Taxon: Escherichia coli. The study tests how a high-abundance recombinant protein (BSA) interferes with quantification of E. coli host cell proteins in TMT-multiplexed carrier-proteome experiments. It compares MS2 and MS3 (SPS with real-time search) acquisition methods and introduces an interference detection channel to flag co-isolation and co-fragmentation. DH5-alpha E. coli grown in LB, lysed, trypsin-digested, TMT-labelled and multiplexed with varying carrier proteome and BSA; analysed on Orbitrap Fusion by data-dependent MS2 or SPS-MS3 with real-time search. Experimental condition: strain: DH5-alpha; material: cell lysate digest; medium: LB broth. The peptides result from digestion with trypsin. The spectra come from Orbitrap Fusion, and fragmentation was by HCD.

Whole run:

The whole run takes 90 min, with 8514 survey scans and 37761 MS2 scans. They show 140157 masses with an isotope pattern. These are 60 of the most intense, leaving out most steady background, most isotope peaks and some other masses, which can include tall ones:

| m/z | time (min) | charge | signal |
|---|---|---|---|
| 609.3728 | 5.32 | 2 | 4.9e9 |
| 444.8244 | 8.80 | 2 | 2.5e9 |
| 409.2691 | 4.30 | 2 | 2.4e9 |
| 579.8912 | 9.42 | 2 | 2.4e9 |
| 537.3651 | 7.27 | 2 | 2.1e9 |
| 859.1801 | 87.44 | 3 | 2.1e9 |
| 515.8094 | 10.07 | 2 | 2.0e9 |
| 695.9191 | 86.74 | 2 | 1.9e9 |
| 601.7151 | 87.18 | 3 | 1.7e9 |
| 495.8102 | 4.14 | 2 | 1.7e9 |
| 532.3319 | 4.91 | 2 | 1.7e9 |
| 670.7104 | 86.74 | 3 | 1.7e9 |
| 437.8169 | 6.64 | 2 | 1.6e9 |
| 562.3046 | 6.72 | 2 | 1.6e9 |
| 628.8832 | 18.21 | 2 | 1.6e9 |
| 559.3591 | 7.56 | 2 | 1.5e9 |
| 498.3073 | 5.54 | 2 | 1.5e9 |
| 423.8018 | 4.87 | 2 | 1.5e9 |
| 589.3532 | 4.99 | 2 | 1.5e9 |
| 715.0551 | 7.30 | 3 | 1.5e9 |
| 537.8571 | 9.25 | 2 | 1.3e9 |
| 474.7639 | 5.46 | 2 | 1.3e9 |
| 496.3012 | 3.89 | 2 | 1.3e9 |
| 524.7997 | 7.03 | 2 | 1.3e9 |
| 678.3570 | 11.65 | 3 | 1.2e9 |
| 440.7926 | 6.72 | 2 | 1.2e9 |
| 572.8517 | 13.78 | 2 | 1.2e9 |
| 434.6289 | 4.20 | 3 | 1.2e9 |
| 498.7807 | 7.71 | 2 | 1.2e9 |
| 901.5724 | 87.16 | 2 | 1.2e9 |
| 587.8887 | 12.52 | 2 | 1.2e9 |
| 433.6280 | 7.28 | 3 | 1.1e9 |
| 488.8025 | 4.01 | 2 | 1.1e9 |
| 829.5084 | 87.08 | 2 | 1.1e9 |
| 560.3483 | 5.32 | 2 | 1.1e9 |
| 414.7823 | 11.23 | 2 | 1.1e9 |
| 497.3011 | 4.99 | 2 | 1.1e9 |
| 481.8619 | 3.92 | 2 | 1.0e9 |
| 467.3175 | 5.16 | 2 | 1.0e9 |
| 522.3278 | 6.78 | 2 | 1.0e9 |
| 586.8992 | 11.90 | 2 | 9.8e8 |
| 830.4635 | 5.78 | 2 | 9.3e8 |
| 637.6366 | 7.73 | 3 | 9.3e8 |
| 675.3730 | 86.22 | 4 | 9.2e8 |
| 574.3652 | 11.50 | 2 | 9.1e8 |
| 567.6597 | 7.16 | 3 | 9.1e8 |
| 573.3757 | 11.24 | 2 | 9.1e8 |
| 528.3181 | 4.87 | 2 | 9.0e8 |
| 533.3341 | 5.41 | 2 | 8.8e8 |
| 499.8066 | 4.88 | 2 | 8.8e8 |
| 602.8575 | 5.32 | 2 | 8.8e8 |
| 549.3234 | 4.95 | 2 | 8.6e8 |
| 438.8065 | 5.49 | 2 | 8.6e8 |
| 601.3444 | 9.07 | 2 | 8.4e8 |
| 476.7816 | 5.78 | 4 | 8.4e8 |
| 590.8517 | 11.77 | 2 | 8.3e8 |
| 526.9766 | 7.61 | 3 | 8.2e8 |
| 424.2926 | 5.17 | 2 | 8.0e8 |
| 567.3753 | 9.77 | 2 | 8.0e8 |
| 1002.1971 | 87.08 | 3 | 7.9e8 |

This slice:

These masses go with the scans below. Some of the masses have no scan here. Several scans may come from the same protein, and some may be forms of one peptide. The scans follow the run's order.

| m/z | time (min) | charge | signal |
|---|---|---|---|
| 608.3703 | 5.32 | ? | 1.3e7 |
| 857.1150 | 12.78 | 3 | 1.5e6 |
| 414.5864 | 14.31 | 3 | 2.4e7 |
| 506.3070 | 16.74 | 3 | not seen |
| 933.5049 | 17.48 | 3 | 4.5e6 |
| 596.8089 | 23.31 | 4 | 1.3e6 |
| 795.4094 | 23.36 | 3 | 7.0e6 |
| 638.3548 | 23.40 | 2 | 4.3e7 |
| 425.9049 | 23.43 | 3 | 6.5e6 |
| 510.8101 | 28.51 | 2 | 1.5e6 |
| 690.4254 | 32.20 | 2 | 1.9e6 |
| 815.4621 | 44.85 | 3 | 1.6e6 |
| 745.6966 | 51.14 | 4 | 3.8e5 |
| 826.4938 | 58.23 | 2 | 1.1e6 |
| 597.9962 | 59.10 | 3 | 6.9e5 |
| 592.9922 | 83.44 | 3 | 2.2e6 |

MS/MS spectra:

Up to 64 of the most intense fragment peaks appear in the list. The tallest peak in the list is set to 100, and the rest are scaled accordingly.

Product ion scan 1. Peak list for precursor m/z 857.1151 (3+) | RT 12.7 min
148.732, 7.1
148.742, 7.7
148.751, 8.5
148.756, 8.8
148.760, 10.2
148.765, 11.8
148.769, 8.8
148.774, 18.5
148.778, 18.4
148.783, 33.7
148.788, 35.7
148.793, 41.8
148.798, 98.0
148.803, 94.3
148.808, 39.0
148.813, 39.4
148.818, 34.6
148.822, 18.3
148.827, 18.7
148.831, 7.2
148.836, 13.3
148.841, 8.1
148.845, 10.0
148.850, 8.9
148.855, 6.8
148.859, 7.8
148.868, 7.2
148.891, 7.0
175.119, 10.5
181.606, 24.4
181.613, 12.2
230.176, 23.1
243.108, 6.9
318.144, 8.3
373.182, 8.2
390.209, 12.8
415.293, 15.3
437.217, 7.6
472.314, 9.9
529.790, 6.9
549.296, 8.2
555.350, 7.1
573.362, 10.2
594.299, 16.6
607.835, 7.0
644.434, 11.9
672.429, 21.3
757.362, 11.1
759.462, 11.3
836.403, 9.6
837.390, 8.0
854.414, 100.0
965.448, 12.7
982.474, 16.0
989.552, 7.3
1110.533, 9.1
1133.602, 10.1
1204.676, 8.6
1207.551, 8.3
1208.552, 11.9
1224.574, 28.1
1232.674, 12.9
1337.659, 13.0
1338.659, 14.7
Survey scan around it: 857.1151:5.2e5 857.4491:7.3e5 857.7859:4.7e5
Peak identities: y1 +R = 175.119, y3 +NT = 390.209, y5 +GF = 594.299, y6 +Y = 757.362, y7 +P = 854.414, y8 +Q = 982.474, y9 +Q = 1110.533, y10 +N = 1224.574, y11 +L = 1337.659, b2 +GK(tmt) = 415.293, b3 +G = 472.314, b4 +T = 573.362, b5 +V = 672.429, b6 +S = 759.462, b8 +TE = 989.552, b10 +SG = 1133.602, b11 +V = 1232.674, y3-NH3 = 373.182, y7-H2O = 836.403, y7-NH3 = 837.390, y8-NH3 = 965.448, y10-NH3 = 1207.551, b4-H2O = 555.350, b9-H2O++ = 529.790, b11-H2O++ = 607.835, a5 = 644.434, a11 = 1204.676, PYG internal = 318.144, y10-NH3 isotope = 1208.552, y11 isotope = 1338.659
Possible sequences:
  GK(tmt)GTVSTESGVLNQQPYGFNTR (99%)
Source protein: Peroxiredoxin OsmC (osmC, P0C0L2)

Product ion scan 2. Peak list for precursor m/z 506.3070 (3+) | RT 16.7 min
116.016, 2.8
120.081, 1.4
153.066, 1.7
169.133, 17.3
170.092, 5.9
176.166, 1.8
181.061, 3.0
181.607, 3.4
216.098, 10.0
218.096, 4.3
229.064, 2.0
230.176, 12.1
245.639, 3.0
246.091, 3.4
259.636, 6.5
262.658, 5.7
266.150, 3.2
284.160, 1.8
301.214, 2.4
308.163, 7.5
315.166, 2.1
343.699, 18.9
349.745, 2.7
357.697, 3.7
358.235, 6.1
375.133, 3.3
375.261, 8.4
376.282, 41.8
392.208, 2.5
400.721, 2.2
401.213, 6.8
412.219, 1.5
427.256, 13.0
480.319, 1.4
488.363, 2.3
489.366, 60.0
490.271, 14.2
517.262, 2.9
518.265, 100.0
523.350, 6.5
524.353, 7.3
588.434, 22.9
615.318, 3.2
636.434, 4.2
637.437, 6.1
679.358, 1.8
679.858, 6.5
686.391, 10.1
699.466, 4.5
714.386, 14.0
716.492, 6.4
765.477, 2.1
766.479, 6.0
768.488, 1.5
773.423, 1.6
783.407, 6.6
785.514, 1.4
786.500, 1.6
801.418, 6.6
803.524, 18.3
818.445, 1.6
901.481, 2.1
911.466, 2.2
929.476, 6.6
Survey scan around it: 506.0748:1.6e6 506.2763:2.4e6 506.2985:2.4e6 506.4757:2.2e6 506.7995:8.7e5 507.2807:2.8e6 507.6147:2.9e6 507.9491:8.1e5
Peak identities: y1 +K(tmt) = 376.282, y2 +L = 489.366, y3 +V = 588.434, y4 +Q = 716.492, y5 +S = 803.524, b1 +(tmt)-A = 301.214, b2 +G = 358.235, b3 +C(cam) = 518.265, b4 +P = 615.318, b5 +V = 714.386, b6 +S = 801.418, b7 +Q = 929.476, y4-NH3 = 699.466, y5-H2O = 785.514, y5-NH3 = 786.500, b6-H2O = 783.407, b7-H2O = 911.466, a3 = 490.271, a5 = 686.391, a6 = 773.423, a7 = 901.481, SQ internal = 216.098, PVS-H2O internal = 266.150, PVS internal = 284.160
Possible sequences:
  (tmt)-AGC(cam)PVSQVLK(tmt) (99%)
Source protein: Peroxiredoxin OsmC (osmC, P0C0L2)

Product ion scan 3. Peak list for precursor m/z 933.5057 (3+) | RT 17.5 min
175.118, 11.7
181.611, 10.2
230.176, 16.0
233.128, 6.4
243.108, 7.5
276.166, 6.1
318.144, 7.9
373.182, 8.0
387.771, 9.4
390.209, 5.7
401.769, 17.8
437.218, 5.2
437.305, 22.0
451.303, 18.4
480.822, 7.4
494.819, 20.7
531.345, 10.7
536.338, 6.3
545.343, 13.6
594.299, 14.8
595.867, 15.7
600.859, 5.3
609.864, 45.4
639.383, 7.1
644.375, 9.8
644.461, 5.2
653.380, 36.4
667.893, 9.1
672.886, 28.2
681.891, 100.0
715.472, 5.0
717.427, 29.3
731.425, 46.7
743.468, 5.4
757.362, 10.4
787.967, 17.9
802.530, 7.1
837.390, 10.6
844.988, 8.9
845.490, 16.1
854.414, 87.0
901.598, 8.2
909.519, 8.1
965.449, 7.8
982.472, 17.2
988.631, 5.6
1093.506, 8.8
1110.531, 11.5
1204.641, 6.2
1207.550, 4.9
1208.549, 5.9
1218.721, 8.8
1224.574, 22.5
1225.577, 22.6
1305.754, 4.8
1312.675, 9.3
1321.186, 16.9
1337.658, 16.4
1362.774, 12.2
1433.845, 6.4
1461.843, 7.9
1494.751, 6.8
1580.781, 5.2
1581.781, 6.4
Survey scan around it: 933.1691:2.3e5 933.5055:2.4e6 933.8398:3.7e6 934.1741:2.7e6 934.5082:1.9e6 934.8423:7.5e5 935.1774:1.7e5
Relative to scan 1, this peptide measures about 229.17 Da heavier. Recurring here: that scan's y3, y5, y6, y7, y8, y9, y10 and y11. Shifted by that mass: scan 1's b2 to 644.461, b4 to 802.530, b5 to 901.598, b6 to 988.631, b8 to 1218.721.
Peak identities: y1 +R = 175.118, y2 +T = 276.166, y3 +N = 390.209, y5 +GF = 594.299, y6 +Y = 757.362, y7 +P = 854.414, y8 +Q = 982.472, y9 +Q = 1110.531, y10 +N = 1224.574, y11 +L = 1337.658, y14 +SGV = 1580.781, b2 +(tmt)-GK(tmt) = 644.461, b4 +GT = 802.530, b4++ = 401.769, b5 +V = 901.598, b5++ = 451.303, b6 +S = 988.631, b6++ = 494.819, b7++ +T = 545.343, b8 +E = 1218.721, b8++ = 609.864, b9 +S = 1305.754, b9++ = 653.380, b10 +G = 1362.774, b10++ = 681.891, b11 +V = 1461.843, b11++ = 731.425, b12++ +L = 787.967, b13++ +N = 844.988, b21++ = 1312.675, y3-NH3 = 373.182, y7-NH3 = 837.390, y8-NH3 = 965.449, y9-NH3 = 1093.506, y10-NH3 = 1207.550, b7-H2O++ = 536.338, b8-H2O++ = 600.859, b9-H2O++ = 644.375, b10-H2O++ = 672.886, a11 = 1433.845, NQ internal = 243.108, b13++ isotope = 845.490, y10-NH3 isotope = 1208.549, y10 isotope = 1225.577, y14 isotope = 1581.781
Possible sequences:
  (tmt)-GK(tmt)GTVSTESGVLNQQPYGFNTR (99%)
Source protein: Peroxiredoxin OsmC (osmC, P0C0L2)

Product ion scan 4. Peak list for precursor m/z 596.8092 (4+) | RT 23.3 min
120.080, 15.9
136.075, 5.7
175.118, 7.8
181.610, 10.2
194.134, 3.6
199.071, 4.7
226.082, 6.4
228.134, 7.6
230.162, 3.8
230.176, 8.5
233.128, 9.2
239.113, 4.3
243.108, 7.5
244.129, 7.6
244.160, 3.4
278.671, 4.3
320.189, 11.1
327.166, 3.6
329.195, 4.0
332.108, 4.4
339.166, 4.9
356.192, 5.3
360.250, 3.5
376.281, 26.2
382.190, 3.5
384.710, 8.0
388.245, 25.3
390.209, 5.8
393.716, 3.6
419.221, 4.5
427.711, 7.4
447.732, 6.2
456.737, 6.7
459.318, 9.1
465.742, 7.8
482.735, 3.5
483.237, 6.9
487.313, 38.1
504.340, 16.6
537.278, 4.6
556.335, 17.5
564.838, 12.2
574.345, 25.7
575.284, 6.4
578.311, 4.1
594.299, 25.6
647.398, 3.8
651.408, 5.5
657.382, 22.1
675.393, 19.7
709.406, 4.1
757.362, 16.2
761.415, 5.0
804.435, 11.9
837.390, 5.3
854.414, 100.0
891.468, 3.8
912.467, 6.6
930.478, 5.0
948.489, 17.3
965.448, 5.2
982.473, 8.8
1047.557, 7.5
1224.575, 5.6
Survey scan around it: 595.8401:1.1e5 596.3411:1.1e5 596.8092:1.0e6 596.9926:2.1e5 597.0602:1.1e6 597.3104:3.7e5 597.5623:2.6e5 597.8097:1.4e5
Relative to scan 1, this peptide measures about 185.12 Da lighter. Recurring here: that scan's y1, y3, y5, y6, y7, y8 and y10. Shifted by that mass: that scan's b4 to 388.245 (b2 here), b5 to 487.313 (b3 here), b6 to 574.345 (b4 here), b8 to 804.435 (b6 here), b10 to 948.489 (b8 here).
Peak identities: y1 +R = 175.118, y3 +NT = 390.209, y4 +F = 537.278, y5 +G = 594.299, y6 +Y = 757.362, y7 +P = 854.414, y7++ = 427.711, y8 +Q = 982.473, y10 +NQ = 1224.575, b2 +(tmt)-GT = 388.245, b3 +V = 487.313, b4 +S = 574.345, b5 +T = 675.393, b6 +E = 804.435, b7 +S = 891.468, b8 +G = 948.489, b9 +V = 1047.557, y7-NH3 = 837.390, y8-NH3 = 965.448, y8-H2O++ = 482.735, b4-H2O = 556.335, b5-H2O = 657.382, b8-H2O = 930.478, a2 = 360.250, a3 = 459.318, LN internal = 228.134, NQ internal = 243.108, SGV internal = 244.129, LNQ internal = 356.192, imm(F) = 120.080, imm(Y) = 136.075
Possible sequences:
  (tmt)-GTVSTESGVLNQQPYGFNTR (99%)
Source protein: Peroxiredoxin OsmC (osmC, P0C0L2)

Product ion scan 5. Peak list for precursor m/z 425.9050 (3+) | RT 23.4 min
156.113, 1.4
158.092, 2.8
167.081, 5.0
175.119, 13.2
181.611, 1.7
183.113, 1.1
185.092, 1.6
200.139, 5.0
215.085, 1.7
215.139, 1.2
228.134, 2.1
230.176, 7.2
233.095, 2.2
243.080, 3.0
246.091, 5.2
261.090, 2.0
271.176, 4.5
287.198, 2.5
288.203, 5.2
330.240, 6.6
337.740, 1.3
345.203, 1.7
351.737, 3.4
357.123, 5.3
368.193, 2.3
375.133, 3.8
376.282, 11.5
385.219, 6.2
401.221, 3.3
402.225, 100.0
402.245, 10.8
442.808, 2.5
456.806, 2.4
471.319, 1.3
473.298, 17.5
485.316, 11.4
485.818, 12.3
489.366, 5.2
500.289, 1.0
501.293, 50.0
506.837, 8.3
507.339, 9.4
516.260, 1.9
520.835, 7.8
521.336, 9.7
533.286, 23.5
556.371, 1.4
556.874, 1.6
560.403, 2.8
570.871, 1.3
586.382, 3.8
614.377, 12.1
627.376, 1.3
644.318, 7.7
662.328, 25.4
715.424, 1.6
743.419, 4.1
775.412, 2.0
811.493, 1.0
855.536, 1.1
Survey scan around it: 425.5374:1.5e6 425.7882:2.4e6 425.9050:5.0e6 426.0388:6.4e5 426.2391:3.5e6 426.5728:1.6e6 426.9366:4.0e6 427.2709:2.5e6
Peak identities: y1 +R = 175.119, y2 +I = 288.203, y3 +N = 402.245, y4 +M = 533.286, y5 +E = 662.328, y6 +L = 775.412, b3 +(tmt)-GDV = 501.293, b4 +L = 614.377, b5 +E = 743.419, y1-NH3 = 158.092, y2-NH3 = 271.176, y3-NH3 = 385.219, y4-NH3 = 516.260, y5-H2O = 644.318, a3 = 473.298, NI-CO internal = 200.139, NI internal = 228.134, EM-CO internal = 233.095, EM-H2O internal = 243.080, MN internal = 246.091, EM internal = 261.090, EMN-H2O internal = 357.123, EMN internal = 375.133
Possible sequences:
  (tmt)-GDVLEMNIR (99%)
Source protein: Probable quinol monooxygenase YgiN (ygiN, P0ADU3)

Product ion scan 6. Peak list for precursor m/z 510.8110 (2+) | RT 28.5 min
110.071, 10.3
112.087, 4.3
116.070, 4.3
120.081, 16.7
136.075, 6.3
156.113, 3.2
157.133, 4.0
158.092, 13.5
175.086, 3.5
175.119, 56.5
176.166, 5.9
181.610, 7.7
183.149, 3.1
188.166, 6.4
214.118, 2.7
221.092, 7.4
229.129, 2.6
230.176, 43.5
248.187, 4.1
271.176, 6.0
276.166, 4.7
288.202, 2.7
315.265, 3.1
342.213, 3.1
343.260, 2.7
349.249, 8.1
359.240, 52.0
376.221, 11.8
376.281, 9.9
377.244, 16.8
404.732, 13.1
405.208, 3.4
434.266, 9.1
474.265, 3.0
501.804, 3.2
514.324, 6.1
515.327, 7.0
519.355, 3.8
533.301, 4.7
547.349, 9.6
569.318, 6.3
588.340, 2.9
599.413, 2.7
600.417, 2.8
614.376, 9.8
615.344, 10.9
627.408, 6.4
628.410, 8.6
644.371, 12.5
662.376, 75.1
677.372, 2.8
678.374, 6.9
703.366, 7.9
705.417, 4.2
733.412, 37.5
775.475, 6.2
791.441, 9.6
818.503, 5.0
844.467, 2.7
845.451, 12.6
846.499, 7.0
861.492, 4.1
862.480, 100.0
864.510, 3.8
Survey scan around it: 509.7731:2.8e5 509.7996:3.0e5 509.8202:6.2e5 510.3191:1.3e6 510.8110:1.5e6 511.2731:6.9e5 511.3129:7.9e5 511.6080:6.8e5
Peak identities: y1 +R = 175.119, y2 +L = 288.202, y3 +A = 359.240, y4 +D = 474.265, y6 +GI = 644.371, b1 +(tmt)-F = 377.244, b2 +G = 434.266, b3 +I = 547.349, b4 +D = 662.376, b5 +A = 733.412, b6 +L = 846.499, y1-NH3 = 158.092, y2-NH3 = 271.176, y3-NH3 = 342.213, y4-NH3++ = 229.129, a1 = 349.249, a3 = 519.355, a5 = 705.417, a6 = 818.503, prec-H2O++ = 501.804, imm(R-NH3) = 112.087, imm(F) = 120.081
Possible sequences:
  (tmt)-FGIDALR (95%)
Source protein: 1,4-alpha-glucan branching enzyme GlgB (glgB, Q8X6X6)

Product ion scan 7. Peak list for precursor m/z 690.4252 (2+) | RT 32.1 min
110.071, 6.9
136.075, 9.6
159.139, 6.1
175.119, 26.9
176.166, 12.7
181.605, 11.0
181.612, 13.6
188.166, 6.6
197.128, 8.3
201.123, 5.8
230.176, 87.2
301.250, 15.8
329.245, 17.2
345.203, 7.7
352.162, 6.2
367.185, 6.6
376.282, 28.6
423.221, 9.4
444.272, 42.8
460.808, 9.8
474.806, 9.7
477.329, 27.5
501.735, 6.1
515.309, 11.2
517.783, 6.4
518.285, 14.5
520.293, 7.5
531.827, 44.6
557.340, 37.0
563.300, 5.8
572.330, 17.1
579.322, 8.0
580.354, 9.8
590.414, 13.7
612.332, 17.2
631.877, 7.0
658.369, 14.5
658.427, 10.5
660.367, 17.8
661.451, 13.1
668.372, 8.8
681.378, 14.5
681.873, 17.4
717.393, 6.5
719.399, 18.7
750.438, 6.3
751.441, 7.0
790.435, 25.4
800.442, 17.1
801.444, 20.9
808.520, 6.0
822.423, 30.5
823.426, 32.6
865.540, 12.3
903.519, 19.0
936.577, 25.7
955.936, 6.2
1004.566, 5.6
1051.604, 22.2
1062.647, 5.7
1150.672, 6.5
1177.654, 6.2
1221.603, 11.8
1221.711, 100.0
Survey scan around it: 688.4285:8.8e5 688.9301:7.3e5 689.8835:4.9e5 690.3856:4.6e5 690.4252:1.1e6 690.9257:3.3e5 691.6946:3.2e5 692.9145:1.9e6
Peak identities: y1 +K(tmt) = 376.282, y2 +T = 477.329, y3 +I = 590.414, y4 +A = 661.451, y5 +F = 808.520, y6 +G = 865.540, y7 +A = 936.577, y8 +D = 1051.604, b1 +(tmt)-V = 329.245, b2 +D = 444.272, b3 +A = 515.309, b4 +G = 572.330, b5 +F = 719.399, b6 +A = 790.435, b7 +I = 903.519, b8 +T = 1004.566, a1 = 301.250
Possible sequences:
  (tmt)-VDAGFAITK(tmt) (99%)
Source protein: Peroxiredoxin OsmC (osmC, P0C0L2)

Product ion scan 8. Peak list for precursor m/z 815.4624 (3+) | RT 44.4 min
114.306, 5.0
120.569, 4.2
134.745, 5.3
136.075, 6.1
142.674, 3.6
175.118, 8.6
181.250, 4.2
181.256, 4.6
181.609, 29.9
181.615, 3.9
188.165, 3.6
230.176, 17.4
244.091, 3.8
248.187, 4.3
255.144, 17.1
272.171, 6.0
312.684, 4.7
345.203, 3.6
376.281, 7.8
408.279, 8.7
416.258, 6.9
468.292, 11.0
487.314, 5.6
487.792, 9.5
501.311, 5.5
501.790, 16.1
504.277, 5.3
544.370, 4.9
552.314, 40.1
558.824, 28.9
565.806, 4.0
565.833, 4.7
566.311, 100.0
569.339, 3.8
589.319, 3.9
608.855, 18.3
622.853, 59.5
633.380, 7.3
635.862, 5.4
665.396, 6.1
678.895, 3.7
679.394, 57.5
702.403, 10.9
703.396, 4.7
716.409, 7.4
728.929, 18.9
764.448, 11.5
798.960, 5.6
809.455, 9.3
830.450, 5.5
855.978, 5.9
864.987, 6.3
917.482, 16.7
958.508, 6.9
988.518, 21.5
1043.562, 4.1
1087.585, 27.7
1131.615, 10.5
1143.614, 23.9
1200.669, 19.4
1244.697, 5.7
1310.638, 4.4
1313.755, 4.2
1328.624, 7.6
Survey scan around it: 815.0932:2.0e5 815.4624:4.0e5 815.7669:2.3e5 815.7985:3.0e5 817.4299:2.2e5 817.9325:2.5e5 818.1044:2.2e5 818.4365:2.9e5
Peak identities: y1 +R = 175.118, y2 +P = 272.171, y4 +PV = 468.292, y5 +T = 569.339, y6 +F = 716.409, y7 +N = 830.450, y8 +S = 917.482, y9 +A = 988.518, y10 +V = 1087.585, y11 +I = 1200.669, y12 +I = 1313.755, b1 +(tmt)-D = 345.203, b3++ +K(tmt)E = 416.258, b5++ +GN = 501.790, b6 +E = 1131.615, b6++ = 566.311, b7 +I = 1244.697, b7++ = 622.853, b8++ +I = 679.394, b9++ +V = 728.929, b10++ +A = 764.448, b12++ +SN = 864.987, y2-NH3 = 255.144, y5-NH3 = 552.314, b11-H2O++ = 798.960, b12-H2O++ = 855.978, prec-H2O+++ = 809.455
Possible sequences:
  (tmt)-DK(tmt)EGNEIIVASNFTPVPR (99%)
Source protein: 1,4-alpha-glucan branching enzyme GlgB (glgB, Q8X6X6)

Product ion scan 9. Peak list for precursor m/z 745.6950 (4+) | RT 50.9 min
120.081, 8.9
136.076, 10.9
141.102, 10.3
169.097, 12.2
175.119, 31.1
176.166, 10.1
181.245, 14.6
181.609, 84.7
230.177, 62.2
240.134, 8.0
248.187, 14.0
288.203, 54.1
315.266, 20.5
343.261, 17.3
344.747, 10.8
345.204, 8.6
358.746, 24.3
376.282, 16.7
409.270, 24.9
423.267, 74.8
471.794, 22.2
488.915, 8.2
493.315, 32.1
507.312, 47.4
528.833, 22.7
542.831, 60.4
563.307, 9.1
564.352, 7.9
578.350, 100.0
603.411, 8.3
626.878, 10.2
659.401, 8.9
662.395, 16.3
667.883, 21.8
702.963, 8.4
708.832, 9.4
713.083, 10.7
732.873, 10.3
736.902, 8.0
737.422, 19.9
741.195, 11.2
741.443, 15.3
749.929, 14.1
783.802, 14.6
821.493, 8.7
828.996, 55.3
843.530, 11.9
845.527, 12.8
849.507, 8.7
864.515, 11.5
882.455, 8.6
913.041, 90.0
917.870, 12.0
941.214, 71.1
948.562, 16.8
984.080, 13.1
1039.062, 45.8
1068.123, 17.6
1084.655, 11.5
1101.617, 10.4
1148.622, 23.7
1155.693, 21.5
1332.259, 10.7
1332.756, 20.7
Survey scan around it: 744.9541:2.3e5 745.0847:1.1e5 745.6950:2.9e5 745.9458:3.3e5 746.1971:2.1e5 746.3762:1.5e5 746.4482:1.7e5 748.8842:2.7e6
Peak identities: y1 +R = 175.119, y2 +I = 288.203, y7 = 843.530, y9 +EE = 1101.617, y12++ +PTK(tmt) = 828.996, y13++ +A = 864.515, y14++ +P = 913.041, y15++ +A = 948.562, y16++ +A = 984.080, y18++ +PA = 1068.123, b2++ +(tmt)-K(tmt)E = 358.746, b3 +E = 845.527, b3++ = 423.267, b4++ +P = 471.794, b5++ +A = 507.312, b6 +A = 1084.655, b6++ = 542.831, b7 +A = 1155.693, b7++ = 578.350, b8++ +P = 626.878, b9++ +A = 662.395, b14+++ = 713.083, b16+++ +VL = 783.802, b17+++ +L = 821.493, prec-H2O++++ = 741.195, prec-NH3++++ = 741.443, PA-CO internal = 141.102, PA internal = 169.097
Possible sequences:
  (tmt)-K(tmt)EEPAAAPAPTK(tmt)EEVLLTEIR (99%)
Source protein: Large-conductance mechanosensitive channel (mscL, P0A743)

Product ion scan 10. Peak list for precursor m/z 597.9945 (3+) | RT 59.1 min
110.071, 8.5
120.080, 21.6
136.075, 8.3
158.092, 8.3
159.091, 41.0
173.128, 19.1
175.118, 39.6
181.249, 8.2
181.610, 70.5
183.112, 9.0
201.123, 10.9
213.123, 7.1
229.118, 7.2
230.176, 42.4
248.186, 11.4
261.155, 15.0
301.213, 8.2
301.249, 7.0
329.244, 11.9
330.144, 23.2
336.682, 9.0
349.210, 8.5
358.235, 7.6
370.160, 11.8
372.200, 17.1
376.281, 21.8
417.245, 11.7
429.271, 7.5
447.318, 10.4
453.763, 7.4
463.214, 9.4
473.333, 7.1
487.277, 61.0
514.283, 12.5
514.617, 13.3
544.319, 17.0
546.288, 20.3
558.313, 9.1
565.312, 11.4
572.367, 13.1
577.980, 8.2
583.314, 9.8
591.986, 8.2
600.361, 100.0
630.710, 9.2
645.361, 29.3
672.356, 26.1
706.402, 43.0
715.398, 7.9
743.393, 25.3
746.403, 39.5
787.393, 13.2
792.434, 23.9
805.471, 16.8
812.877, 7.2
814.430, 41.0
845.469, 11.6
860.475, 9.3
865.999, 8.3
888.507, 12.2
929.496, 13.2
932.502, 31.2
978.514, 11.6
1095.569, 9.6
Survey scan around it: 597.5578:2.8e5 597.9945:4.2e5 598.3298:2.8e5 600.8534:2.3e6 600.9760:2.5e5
Peak identities: y1 +R = 175.118, y5 = 544.319, y6 +T = 645.361, y7 +F = 792.434, y8 +W = 978.514, b1 +(tmt)-A = 301.213, b2 +Q = 429.271, b3 +E = 558.313, b4 +N = 672.356, b5 +A = 743.393, b6 +A = 814.430, y1-NH3 = 158.092, a5 = 715.398, prec-H2O+++ = 591.986, imm(F) = 120.080, imm(W) = 159.091
Possible sequences:
  (tmt)-AQENAAWFTALANR (90%)
Source protein: DNA polymerase III subunit delta (holA, P28630)

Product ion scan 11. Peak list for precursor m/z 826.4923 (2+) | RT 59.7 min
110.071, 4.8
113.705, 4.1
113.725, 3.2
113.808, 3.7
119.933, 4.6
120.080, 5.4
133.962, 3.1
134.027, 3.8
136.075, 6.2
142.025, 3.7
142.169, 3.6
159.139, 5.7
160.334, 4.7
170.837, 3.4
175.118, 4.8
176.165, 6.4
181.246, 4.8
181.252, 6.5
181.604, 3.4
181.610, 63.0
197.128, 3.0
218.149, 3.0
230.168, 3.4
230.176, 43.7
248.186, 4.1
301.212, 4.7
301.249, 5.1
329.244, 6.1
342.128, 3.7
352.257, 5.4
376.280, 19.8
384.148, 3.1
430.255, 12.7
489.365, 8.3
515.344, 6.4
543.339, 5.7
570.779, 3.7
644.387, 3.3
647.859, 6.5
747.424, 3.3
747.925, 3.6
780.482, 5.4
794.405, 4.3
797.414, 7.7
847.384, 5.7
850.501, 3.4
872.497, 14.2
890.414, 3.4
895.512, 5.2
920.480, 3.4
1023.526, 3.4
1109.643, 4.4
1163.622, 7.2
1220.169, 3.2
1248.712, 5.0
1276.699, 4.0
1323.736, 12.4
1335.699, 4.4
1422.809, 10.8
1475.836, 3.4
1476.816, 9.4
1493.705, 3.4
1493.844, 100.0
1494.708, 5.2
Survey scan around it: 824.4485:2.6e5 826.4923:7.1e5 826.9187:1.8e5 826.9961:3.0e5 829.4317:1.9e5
Peak identities: y1 +K(tmt) = 376.280, y2 +L = 489.365, y4 +YQ = 780.482, y5 +D = 895.512, y7 +TL = 1109.643, b1 +(tmt)-A = 301.212, b2 +E = 430.255, b3 +I = 543.339, b4 +T = 644.387, b6 +LD = 872.497, b8 +YQ = 1163.622, b9 +L = 1276.699, a3 = 515.344, a9 = 1248.712, imm(Y) = 136.075
Possible sequences:
  (tmt)-AEITLDYQLK(tmt) (99%)
Source protein: Peroxiredoxin OsmC (osmC, P0C0L2)

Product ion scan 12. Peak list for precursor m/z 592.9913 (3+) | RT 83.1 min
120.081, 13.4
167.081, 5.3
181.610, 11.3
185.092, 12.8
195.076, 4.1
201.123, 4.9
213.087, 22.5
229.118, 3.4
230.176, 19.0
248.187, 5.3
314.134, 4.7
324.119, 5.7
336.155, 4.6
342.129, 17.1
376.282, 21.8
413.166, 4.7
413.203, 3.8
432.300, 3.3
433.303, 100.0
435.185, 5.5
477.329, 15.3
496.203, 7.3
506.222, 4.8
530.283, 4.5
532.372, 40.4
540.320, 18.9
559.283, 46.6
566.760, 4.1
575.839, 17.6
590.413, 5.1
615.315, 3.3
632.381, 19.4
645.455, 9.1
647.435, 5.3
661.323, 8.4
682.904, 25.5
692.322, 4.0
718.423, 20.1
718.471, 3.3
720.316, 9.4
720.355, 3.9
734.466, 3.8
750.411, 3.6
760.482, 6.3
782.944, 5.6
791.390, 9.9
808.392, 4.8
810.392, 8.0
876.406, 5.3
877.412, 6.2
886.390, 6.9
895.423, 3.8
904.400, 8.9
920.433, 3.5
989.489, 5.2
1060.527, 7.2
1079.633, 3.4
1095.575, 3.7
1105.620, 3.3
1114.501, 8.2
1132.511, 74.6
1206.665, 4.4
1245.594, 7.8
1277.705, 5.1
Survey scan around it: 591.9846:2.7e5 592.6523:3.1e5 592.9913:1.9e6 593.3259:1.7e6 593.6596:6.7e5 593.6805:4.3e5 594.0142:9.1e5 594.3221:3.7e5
Peak identities: no assignments
Possible sequences: no confident match

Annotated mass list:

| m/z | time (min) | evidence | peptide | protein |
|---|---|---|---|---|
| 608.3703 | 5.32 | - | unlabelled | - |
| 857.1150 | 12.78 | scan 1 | GK(tmt)GTVSTESGVLNQQPYGFNTR | osmC |
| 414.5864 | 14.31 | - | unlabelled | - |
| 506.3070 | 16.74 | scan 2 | (tmt)-AGC(cam)PVSQVLK(tmt) | osmC |
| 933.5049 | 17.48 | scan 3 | (tmt)-GK(tmt)GTVSTESGVLNQQPYGFNTR | osmC |
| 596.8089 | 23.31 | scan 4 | (tmt)-GTVSTESGVLNQQPYGFNTR | osmC |
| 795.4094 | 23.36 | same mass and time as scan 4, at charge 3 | (tmt)-GTVSTESGVLNQQPYGFNTR | osmC |
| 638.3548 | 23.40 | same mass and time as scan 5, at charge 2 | (tmt)-GDVLEMNIR | ygiN |
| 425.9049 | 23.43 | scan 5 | (tmt)-GDVLEMNIR | ygiN |
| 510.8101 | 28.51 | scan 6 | (tmt)-FGIDALR | glgB |
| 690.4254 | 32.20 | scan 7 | (tmt)-VDAGFAITK(tmt) | osmC |
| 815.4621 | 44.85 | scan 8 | (tmt)-DK(tmt)EGNEIIVASNFTPVPR | glgB |
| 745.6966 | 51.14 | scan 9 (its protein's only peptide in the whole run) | (tmt)-K(tmt)EEPAAAPAPTK(tmt)EEVLLTEIR | mscL (rests on one peptide) |
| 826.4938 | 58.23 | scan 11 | (tmt)-AEITLDYQLK(tmt) | osmC |
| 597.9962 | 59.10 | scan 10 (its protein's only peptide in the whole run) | (tmt)-AQENAAWFTALANR | holA (rests on one peptide) |
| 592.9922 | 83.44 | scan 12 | unlabelled | - |

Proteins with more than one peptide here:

- Scans 1, 2, 3, 4, 7 and 11: 5 peptides of Peroxiredoxin OsmC (osmC, P0C0L2). These scans cover residues 18-39, 89-97 and 123-142 of its 143 residues.
- Scans 6 and 8: 2 peptides of 1,4-alpha-glucan branching enzyme GlgB (glgB, Q8X6X6). These scans cover residues 397-403 and 645-662 of its 728 residues.